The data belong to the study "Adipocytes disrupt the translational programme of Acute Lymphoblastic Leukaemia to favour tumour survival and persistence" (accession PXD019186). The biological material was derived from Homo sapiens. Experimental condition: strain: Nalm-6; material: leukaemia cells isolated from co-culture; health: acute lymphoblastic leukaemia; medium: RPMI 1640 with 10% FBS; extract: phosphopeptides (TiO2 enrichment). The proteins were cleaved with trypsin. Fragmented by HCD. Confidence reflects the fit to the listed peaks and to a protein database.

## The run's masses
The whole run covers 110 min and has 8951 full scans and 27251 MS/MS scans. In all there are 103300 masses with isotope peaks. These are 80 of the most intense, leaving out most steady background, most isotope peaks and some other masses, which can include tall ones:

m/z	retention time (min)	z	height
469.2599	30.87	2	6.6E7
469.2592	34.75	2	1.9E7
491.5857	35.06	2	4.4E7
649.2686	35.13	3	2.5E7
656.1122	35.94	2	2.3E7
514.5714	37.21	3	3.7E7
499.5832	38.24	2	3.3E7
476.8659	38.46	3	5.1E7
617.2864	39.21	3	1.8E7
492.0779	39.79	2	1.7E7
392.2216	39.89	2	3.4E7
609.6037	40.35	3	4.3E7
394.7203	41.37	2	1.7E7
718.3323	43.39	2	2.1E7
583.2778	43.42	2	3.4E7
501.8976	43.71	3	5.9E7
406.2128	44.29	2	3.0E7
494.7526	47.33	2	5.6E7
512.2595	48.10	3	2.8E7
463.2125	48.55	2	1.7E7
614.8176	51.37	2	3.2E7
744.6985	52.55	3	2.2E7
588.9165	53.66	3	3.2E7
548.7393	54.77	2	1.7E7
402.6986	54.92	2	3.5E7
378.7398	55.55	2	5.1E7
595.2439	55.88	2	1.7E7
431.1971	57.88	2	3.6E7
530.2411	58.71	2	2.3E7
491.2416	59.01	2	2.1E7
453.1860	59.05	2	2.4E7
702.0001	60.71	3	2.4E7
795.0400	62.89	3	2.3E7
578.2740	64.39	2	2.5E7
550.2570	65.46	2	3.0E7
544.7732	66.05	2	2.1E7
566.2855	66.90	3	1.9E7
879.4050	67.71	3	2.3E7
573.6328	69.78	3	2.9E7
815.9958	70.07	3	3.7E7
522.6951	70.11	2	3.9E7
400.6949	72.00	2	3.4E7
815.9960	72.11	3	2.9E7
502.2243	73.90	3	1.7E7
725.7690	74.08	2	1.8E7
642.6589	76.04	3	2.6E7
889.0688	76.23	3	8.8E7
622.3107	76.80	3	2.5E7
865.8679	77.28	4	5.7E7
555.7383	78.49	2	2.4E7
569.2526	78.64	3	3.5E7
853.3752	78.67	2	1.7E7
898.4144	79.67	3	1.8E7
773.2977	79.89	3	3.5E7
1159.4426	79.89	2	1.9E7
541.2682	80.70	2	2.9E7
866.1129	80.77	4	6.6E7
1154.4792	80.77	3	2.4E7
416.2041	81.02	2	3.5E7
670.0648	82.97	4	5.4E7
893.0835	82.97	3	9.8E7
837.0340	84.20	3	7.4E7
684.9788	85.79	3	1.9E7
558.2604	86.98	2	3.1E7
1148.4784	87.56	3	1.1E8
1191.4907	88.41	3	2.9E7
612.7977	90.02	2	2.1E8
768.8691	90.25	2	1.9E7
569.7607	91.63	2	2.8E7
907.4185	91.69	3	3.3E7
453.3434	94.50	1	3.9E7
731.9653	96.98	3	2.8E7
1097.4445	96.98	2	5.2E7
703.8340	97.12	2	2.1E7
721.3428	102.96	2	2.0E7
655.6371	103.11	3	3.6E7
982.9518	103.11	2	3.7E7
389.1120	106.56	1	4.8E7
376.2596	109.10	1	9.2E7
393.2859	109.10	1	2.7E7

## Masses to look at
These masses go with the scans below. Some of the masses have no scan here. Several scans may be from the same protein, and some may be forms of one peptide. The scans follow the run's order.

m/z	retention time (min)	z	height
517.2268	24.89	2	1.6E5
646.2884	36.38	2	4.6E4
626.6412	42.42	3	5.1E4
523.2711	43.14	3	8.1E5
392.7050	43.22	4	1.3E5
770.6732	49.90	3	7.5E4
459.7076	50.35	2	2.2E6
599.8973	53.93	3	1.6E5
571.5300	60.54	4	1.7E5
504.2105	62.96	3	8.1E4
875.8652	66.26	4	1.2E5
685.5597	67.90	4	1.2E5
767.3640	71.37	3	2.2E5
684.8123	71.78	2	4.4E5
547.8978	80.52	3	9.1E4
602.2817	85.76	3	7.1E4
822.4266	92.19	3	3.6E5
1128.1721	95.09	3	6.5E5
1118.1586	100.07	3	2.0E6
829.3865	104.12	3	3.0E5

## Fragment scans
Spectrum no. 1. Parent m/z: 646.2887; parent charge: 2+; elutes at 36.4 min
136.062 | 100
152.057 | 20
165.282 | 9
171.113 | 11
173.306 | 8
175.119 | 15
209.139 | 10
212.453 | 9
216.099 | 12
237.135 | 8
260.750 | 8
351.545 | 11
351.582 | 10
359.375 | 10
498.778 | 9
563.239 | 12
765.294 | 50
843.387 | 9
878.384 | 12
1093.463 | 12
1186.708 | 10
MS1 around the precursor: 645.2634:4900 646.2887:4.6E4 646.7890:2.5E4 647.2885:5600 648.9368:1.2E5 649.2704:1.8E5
Marked peaks: a2 171.113; y1 175.119; y4 563.239; y6 765.294; b8 843.387; y7 878.384; y9 1093.463
Sequence: TPSQLSDNNC[Carbamidomethyl]R, 99%
Protein: Vacuolar protein sorting-associated protein 26B (VPS26B, Q4G0F5)

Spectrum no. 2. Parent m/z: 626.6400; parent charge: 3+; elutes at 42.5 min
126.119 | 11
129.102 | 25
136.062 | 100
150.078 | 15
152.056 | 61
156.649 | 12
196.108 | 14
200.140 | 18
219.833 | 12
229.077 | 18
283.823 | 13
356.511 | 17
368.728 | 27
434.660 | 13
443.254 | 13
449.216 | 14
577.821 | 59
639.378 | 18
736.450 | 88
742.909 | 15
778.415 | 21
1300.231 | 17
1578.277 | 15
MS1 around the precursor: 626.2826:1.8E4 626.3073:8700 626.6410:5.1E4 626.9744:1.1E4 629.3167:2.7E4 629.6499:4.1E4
Marked peaks: y1-H2O 129.102; y7++ 368.728; b6-H3PO4 449.216; y7 736.450; y15++ 742.909; y16++ 778.415
Sequence: GS[Phospho]PAGPPPSQGQPAARPPK isolated at M+1, 60%
Protein: Protein cramped-like (CRAMP1, Q96RY5), if the peptide is right

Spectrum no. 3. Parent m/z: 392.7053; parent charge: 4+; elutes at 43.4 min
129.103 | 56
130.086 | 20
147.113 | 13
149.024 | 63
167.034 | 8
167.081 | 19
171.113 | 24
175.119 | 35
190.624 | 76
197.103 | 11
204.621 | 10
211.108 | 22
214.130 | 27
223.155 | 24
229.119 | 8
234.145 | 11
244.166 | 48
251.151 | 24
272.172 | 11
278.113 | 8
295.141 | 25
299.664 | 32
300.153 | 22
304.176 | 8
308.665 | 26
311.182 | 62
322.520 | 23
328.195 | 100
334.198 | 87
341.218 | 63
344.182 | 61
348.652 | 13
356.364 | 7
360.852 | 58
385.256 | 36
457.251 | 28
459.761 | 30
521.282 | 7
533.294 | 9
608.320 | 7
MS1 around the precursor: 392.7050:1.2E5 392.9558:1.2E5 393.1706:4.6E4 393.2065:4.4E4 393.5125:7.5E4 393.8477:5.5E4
Marked peaks: y1-H2O 129.103; y1-NH3 130.086; y1 147.113; y3++ 171.113; b2-NH3 197.103; b4++ 204.621; b2 214.130; y2 244.166; b3 311.182; y3 341.218; b9-H3PO4++ 459.761; b6 608.320
Sequence: GRPPAEKLS[Phospho]PNPPK, 99%
Protein: SWI/SNF-related matrix-associated actin-dependent regulator of chromatin subfamily A member 2 (SMARCA2, P51531)

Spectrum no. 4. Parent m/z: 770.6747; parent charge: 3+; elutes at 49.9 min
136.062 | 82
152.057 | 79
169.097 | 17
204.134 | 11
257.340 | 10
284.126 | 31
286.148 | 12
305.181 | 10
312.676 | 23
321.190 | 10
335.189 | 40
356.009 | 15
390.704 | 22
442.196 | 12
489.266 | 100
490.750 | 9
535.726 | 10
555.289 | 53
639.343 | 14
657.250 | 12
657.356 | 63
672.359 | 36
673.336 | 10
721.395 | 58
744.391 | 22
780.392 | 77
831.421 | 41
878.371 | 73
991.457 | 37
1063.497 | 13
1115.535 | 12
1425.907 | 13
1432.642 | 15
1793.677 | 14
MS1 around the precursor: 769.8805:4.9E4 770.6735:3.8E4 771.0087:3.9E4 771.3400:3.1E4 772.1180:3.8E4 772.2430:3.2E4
Marked peaks: internal PA 169.097; y2 204.134; internal PAD 284.126; b2 286.148; y3 305.181; b7-H3PO4++ 390.704; internal PADSA 442.196; y5 489.266; b5-H3PO4 555.289; y7-H2O 639.343; y7 657.356; y8 744.391; b7-H3PO4 780.392; y9 831.421; b7 878.371; y10 991.457; b10-H3PO4 1063.497; y15 1432.642
Sequence: RESIS[Phospho]PQPADSAC[Carbamidomethyl]SSPAPSTGK, 85%; alternatively RES[Phospho]ISPQPADSAC[Carbamidomethyl]SSPAPSTGK, 10%
Protein: Sentrin-specific protease 6 (SENP6, Q9GZR1)

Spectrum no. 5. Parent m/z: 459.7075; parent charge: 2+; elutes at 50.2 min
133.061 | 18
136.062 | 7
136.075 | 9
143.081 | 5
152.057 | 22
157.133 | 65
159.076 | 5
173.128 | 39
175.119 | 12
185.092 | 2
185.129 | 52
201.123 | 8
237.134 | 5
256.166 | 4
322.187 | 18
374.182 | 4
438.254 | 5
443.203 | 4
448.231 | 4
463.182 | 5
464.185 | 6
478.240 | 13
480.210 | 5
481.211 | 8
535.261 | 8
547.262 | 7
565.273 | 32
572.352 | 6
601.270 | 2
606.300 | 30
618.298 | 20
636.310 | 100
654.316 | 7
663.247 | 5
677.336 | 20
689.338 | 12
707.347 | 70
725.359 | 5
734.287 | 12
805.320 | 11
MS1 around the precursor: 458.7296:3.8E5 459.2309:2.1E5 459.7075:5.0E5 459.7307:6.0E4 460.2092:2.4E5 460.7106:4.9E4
Marked peaks: internal AA 143.081; a2 157.133; internal AS 159.076; y1 175.119; b2 185.129; b3 256.166; y2 322.187; y4-H3PO4 478.240; y5-H3PO4 565.273; y6-H3PO4 636.310; y5 663.247; y7-H3PO4 707.347; y6 734.287; y7 805.320
Sequence: IAASS[Phospho]SFR, 55%; alternatively IAASSS[Phospho]FR, 35%; alternatively IAAS[Phospho]SSFR, 5%
Protein: Endophilin-A2 (SH3GL1, Q99961)

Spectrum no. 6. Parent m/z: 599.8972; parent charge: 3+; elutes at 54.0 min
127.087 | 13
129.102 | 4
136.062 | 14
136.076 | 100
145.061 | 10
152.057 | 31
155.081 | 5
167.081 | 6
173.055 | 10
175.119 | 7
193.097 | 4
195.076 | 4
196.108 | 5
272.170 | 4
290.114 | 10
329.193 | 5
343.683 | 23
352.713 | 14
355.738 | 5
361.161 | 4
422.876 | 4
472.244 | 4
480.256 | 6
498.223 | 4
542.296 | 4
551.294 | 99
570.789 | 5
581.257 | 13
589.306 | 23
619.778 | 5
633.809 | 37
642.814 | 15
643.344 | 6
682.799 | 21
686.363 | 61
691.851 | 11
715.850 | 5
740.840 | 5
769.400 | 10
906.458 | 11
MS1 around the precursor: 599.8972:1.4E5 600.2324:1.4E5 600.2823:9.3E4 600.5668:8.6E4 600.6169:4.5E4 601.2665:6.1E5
Marked peaks: internal GP-CO 127.087; imm. Y 136.076; a2 145.061; internal GP 155.081; b2 173.055; y1 175.119; y2 272.170; y3 329.193; y6++ 343.683; y10-H3PO4++ 570.789; y5 589.306; y10++ 619.778; y12-H3PO4++ 682.799; y6 686.363; y7-H3PO4 769.400; y8-H3PO4 906.458
Sequence: DGYGS[Phospho]PHHT[Phospho]PPYGPR, 90%; alternatively DGY[Phospho]GSPHHT[Phospho]PPYGPR, 10%
Protein: M-phase-specific PLK1-interacting protein (MPLKIP, Q8TAP9)

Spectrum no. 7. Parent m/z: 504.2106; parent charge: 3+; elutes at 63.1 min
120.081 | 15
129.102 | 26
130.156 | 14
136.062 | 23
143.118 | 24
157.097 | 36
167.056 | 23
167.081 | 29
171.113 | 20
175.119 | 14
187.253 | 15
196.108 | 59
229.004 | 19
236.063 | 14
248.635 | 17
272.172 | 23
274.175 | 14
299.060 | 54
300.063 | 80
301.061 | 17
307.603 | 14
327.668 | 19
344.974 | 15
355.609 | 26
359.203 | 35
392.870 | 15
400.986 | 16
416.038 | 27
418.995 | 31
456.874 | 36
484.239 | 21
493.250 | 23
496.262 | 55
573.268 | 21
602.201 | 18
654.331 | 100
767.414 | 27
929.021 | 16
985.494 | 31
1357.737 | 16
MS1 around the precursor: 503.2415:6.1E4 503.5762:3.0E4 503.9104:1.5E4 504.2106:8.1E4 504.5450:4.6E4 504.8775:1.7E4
Marked peaks: y1 175.119; y4++ 248.635; y2 272.172; y6++ 327.668; y3 359.203; y9-H2O++ 484.239; y9++ 493.250; y4 496.262; y10++ 573.268; y6 654.331; y7 767.414; y9 985.494
Sequence: TS[Phospho]PC[Carbamidomethyl]SMISAHSPR, 80%; alternatively T[Phospho]SPC[Carbamidomethyl]SMISAHSPR, 15%
Protein: Rho GTPase-activating protein 30 (ARHGAP30, Q7Z6I6)

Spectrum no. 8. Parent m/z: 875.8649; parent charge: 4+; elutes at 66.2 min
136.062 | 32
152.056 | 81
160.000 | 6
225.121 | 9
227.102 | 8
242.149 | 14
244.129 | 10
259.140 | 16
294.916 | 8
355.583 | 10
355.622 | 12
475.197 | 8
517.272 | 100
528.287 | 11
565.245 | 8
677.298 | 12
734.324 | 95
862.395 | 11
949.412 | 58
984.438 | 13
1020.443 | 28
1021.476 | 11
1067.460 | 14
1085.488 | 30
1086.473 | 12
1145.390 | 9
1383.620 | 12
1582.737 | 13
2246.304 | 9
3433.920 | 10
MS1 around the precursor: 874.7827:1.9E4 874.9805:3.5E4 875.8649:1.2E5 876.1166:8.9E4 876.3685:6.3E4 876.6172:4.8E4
Marked peaks: b2-NH3 225.121; internal PE 227.102; b2 242.149; y5++ 259.140; y5 517.272; y6 677.298; y7 734.324; y9 949.412; b10 984.438; y10 1020.443; b11-H2O 1067.460; b11 1085.488; b16 1582.737
Sequence: LQGTSSHSADTPEASLDS[Phospho]GEGPSGMASQGC[Carbamidomethyl]PSASR isolated at M+1, 40%; alternatively LQGTSSHSADTPEASLDSGEGPS[Phospho]GMASQGC[Carbamidomethyl]PSASR isolated at M+1, 35%; alternatively LQGTSSHSADTPEAS[Phospho]LDSGEGPSGMASQGC[Carbamidomethyl]PSASR isolated at M+1, 15%
Protein: Death domain-associated protein 6 (DAXX, Q9UER7)

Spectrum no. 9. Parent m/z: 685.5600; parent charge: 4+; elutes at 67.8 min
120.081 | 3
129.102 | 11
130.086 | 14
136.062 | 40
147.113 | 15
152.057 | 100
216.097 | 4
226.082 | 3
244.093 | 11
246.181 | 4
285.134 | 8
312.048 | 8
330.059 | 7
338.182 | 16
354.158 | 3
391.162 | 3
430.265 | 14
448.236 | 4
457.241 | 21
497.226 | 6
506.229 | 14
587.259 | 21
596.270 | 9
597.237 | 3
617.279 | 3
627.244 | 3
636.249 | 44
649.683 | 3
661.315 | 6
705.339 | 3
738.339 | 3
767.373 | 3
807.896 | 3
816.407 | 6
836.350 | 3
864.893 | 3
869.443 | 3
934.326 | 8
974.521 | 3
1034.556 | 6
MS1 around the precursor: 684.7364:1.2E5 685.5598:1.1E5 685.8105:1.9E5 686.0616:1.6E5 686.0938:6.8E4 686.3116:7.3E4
Marked peaks: imm. F 120.081; y1-H2O 129.102; y1-NH3 130.086; y1 147.113; a2 216.097; b2-H2O 226.082; b2 244.093; y2 246.181; b3 391.162; y4 430.265; y8-H3PO4++ 457.241; y8-H2O++ 497.226; y8++ 506.229; b5-H3PO4 597.237; b15++ 864.893
Sequence: NEFHS[Phospho]PIGLTRPSPDERES[Phospho]PSVK, 65%; alternatively NEFHSPIGLTRPS[Phospho]PDERES[Phospho]PSVK, 15%
Protein: Myocyte-specific enhancer factor 2C (MEF2C, Q06413)

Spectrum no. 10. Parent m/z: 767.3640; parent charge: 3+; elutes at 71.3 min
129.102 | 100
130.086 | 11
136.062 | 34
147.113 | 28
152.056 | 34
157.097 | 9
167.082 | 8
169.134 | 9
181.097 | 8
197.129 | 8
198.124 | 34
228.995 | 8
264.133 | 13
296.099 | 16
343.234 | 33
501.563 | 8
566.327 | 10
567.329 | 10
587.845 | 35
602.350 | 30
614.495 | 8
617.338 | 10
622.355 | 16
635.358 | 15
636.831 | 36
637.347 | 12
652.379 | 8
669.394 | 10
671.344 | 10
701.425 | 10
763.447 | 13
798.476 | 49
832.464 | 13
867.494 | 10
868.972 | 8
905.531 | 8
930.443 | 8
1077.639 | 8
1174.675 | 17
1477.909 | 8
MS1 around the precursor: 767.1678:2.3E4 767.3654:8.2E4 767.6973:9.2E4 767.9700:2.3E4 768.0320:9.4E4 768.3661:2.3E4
Marked peaks: y1-H2O 129.102; y1-NH3 130.086; y1 147.113; internal VG 157.097; internal PV-CO 169.134; internal PV 197.129; b2-H3PO4 198.124; b2 296.099; y3 343.234; internal PSGPVK 566.327; y12-H3PO4++ 587.845; y6 602.350; b7-H3PO4 635.358; y12++ 636.831; y13-H3PO4++ 671.344; y7 701.425; b8-H3PO4 763.447; y8 798.476; y9-H3PO4 867.494; b9-H3PO4 930.443; y11-H3PO4 1077.639; y12-H3PO4 1174.675
Sequence: KS[Phospho]PSGPVKS[Phospho]PPLS[Phospho]PVGTTPVK, 95%
Protein: Ashwin (C2orf49, Q9BVC5)

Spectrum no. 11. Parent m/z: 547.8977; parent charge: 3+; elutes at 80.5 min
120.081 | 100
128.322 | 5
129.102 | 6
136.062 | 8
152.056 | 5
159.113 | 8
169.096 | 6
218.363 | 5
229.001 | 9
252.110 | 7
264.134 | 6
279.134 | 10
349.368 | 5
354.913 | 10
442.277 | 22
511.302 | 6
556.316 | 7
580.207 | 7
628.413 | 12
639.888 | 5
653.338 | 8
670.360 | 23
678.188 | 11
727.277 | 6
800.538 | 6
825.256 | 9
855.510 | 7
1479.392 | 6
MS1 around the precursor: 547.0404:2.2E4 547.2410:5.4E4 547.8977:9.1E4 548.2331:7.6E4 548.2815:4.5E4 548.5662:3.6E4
Marked peaks: imm. F 120.081; b2 252.110; y4 442.277; y5 556.316; b6-H3PO4 580.207; y6-NH3 653.338; y6 670.360; b6 678.188; b7-H3PO4 727.277; b7 825.256
Sequence: HNSS[Phospho]DGFFNNGPLR, 45%; alternatively HNS[Phospho]SDGFFNNGPLR, 45%
Protein: Vasculin-like protein 1 (GPBP1L1, Q9HC44)

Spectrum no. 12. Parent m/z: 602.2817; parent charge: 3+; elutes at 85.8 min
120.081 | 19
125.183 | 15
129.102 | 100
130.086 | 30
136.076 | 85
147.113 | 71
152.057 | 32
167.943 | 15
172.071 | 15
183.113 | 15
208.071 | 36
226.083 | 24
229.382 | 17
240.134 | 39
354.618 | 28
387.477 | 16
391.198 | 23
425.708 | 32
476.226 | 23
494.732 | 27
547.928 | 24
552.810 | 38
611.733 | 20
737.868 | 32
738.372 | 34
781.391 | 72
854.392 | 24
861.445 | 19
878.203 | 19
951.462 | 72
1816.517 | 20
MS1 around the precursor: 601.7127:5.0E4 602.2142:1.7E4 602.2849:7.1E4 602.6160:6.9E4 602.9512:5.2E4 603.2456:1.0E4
Marked peaks: imm. F 120.081; y1-H2O 129.102; y1-NH3 130.086; imm. Y 136.076; y1 147.113; b8++ 476.226; y15+++ 547.928; b7 854.392; y9 951.462
Sequence: YPS[Phospho]LGQKPGGSDFLMK, 50%; alternatively Y[Phospho]PSLGQKPGGSDFLMK, 5%
Protein: Alpha-endosulfine (ENSA, O43768), if the peptide is right

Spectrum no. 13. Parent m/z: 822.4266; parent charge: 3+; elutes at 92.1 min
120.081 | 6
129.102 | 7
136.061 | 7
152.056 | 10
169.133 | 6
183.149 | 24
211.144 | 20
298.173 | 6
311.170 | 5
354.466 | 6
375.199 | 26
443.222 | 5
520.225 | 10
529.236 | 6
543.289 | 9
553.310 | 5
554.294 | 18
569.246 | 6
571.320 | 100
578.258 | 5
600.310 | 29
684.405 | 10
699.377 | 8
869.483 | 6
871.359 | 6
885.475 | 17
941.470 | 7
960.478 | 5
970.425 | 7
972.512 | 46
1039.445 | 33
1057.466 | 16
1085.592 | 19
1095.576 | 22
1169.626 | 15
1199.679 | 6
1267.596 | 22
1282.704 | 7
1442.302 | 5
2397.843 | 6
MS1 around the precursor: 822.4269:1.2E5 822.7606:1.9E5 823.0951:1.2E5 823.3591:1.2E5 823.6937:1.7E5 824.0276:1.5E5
Marked peaks: y1-H2O 129.102; internal PL-CO 183.149; internal PL 211.144; internal PVN 311.170; y3 375.199; b10-H2O++ 520.225; b10++ 529.236; y5-NH3 554.294; b11-NH3++ 569.246; y5 571.320; y6 684.405; b8 871.359; y8 885.475; b9 970.425; y9 972.512; b10-H2O 1039.445; b10 1057.466; y10 1085.592; b12-H3PO4 1169.626; b12 1267.596; b13-H3PO4 1282.704
Sequence: KLSNS[Phospho]SSSVSPLILSSNLPVNNK, 25%; alternatively KLS[Phospho]NSSSSVSPLILSSNLPVNNK, 20%; alternatively KLSNSS[Phospho]SSVSPLILSSNLPVNNK, 20%; alternatively KLSNSSS[Phospho]SVSPLILSSNLPVNNK, 15%
Protein: Ashwin (C2orf49, Q9BVC5), if the peptide is right

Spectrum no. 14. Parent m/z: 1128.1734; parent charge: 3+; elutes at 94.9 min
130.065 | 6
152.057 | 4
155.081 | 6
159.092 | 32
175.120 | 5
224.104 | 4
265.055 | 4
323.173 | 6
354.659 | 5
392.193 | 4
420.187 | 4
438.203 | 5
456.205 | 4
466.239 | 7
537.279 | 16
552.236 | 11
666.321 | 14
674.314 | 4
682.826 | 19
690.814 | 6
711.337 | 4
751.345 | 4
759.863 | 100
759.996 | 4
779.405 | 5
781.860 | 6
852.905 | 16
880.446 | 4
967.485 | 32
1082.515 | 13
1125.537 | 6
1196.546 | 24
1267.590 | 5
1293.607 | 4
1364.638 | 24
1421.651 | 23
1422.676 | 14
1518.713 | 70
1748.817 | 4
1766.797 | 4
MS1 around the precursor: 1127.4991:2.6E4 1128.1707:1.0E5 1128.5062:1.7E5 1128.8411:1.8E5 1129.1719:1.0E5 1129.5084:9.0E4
Marked peaks: internal PG 155.081; imm. W 159.092; y1 175.120; b2 265.055; internal PGPA 323.173; b5-H3PO4 456.205; y3 466.239; y4 537.279; y5 666.321; y12-NH3++ 674.314; y12++ 682.826; b13-H3PO4++ 690.814; y13++ 711.337; y14-NH3++ 751.345; y14++ 759.863; y6 779.405; y15++ 852.905; y7 880.446; y8 967.485; y9 1082.515; y10 1196.546; y11 1267.590; y12 1364.638; y13 1421.651; y14 1518.713; b16-H3PO4 1766.797
Sequence: S[Phospho]PTTSPIYHNGQDLSWPGPANDSTLEAQYR, 45%; alternatively SPTTS[Phospho]PIYHNGQDLSWPGPANDSTLEAQYR, 40%; alternatively SPTT[Phospho]SPIYHNGQDLSWPGPANDSTLEAQYR, 5%; alternatively SPT[Phospho]TSPIYHNGQDLSWPGPANDSTLEAQYR, 5%
Protein: Docking protein 3 (DOK3, Q7L591)

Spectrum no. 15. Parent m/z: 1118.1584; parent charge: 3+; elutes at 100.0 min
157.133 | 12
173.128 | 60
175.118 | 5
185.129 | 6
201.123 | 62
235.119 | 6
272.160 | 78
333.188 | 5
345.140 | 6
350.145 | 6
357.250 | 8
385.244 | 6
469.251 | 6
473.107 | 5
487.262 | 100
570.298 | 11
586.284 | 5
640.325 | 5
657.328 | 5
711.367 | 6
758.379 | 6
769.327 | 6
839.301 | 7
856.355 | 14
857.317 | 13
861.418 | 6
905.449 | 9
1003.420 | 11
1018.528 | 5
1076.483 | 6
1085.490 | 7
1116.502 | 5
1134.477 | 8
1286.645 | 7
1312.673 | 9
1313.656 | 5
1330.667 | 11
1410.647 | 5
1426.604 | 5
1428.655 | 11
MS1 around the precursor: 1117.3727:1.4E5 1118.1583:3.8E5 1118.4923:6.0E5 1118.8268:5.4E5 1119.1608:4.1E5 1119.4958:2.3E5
Marked peaks: internal AI-CO 157.133; a2 173.128; y1 175.118; internal AI 185.129; b2 201.123; internal PH 235.119; b3 272.160; y3 333.188; internal SDAA 345.140; internal PHD 350.145; a4 357.250; b4 385.244; y5-H2O 469.251; y5 487.262; y6-H3PO4 570.298; b7-H2O 640.325; b8-H2O 711.367; y8-H3PO4 758.379; y7 769.327; y8 856.355; y9-H3PO4 905.449; y9 1003.420; y10-H3PO4 1018.528; prec-H3PO4+++ 1085.490; y10 1116.502; y14-H3PO4 1330.667; y14-H2O 1410.647; y14 1428.655
Sequence: TVAISDAAQLPHDYC[Carbamidomethyl]TT[Phospho]PGGTLFSTT[Phospho]PGGTR, 40%; alternatively TVAISDAAQLPHDY[Phospho]C[Carbamidomethyl]TTPGGTLFSTT[Phospho]PGGTR, 20%; alternatively TVAIS[Phospho]DAAQLPHDYC[Carbamidomethyl]TTPGGTLFSTT[Phospho]PGGTR, 10%; alternatively TVAISDAAQLPHDYC[Carbamidomethyl]T[Phospho]TPGGTLFSTT[Phospho]PGGTR, 10%
Protein: Eukaryotic translation initiation factor 4E-binding protein 2 (EIF4EBP2, Q13542)

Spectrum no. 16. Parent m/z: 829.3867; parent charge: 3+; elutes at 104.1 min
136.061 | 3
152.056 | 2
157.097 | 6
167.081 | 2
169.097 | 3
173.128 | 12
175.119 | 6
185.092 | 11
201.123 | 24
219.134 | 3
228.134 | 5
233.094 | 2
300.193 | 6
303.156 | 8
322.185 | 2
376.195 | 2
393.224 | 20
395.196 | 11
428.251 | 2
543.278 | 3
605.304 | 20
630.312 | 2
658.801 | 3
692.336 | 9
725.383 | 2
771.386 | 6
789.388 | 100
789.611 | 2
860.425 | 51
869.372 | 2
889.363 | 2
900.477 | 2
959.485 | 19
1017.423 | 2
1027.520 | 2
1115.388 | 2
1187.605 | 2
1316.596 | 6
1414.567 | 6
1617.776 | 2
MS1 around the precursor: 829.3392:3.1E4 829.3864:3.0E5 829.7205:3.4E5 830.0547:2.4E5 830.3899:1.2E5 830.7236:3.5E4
Marked peaks: internal PS-CO 157.097; internal PS-H2O 167.081; internal AP 169.097; a2 173.128; y1 175.119; internal PS 185.092; b2 201.123; internal VQ 228.134; b3 300.193; y5++ 303.156; y2 322.185; y3-NH3 376.195; y3 393.224; y7++ 395.196; b4 428.251; b5 543.278; y5 605.304; b6 630.312; y6 692.336; b7-H2O 725.383; y7 789.388; y8 860.425; y9 959.485; y11 1187.605; b13-H3PO4 1316.596; b13 1414.567
Sequence: SLVQDSLS[Phospho]TNSSDLVAPSPDAFR, 40%; alternatively SLVQDSLSTNS[Phospho]SDLVAPSPDAFR, 25%; alternatively SLVQDSLST[Phospho]NSSDLVAPSPDAFR, 20%; alternatively SLVQDSLSTNSS[Phospho]DLVAPSPDAFR, 10%
Protein: TP53-binding protein 1 (TP53BP1, Q12888)

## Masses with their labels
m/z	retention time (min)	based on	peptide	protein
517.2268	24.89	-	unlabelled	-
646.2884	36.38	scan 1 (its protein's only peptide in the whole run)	TPSQLSDNNC[Carbamidomethyl]R	VPS26B (rests on one peptide)
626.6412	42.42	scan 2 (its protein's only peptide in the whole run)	GS[Phospho]PAGPPPSQGQPAARPPK isolated at M+1 (uncertain)	CRAMP1, if the peptide is right (rests on one peptide)
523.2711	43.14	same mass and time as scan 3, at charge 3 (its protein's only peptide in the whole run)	GRPPAEKLS[Phospho]PNPPK	SMARCA2 (rests on one peptide)
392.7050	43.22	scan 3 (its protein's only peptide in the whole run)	GRPPAEKLS[Phospho]PNPPK	SMARCA2 (rests on one peptide)
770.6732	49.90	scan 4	RESIS[Phospho]PQPADSAC[Carbamidomethyl]SSPAPSTGK (site uncertain)	SENP6
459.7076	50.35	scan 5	IAASS[Phospho]SFR (site uncertain)	SH3GL1
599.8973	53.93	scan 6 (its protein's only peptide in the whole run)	DGYGS[Phospho]PHHT[Phospho]PPYGPR (site uncertain)	MPLKIP (rests on one peptide)
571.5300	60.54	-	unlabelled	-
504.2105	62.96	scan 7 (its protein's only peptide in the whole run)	TS[Phospho]PC[Carbamidomethyl]SMISAHSPR (site uncertain)	ARHGAP30 (rests on one peptide)
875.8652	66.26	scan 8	LQGTSSHSADTPEASLDS[Phospho]GEGPSGMASQGC[Carbamidomethyl]PSASR isolated at M+1 (site uncertain)	DAXX
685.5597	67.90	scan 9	NEFHS[Phospho]PIGLTRPSPDERES[Phospho]PSVK (site uncertain)	MEF2C
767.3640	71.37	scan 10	KS[Phospho]PSGPVKS[Phospho]PPLS[Phospho]PVGTTPVK	C2orf49
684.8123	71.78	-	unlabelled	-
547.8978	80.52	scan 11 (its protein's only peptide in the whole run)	HNSS[Phospho]DGFFNNGPLR (site uncertain)	GPBP1L1 (rests on one peptide)
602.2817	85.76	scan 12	YPS[Phospho]LGQKPGGSDFLMK (uncertain)	ENSA, if the peptide is right
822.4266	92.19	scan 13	KLSNS[Phospho]SSSVSPLILSSNLPVNNK (only a guess)	C2orf49, if the peptide is right
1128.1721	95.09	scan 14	S[Phospho]PTTSPIYHNGQDLSWPGPANDSTLEAQYR (site uncertain)	DOK3
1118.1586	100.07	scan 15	TVAISDAAQLPHDYC[Carbamidomethyl]TT[Phospho]PGGTLFSTT[Phospho]PGGTR (site uncertain)	EIF4EBP2
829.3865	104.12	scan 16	SLVQDSLS[Phospho]TNSSDLVAPSPDAFR (site uncertain)	TP53BP1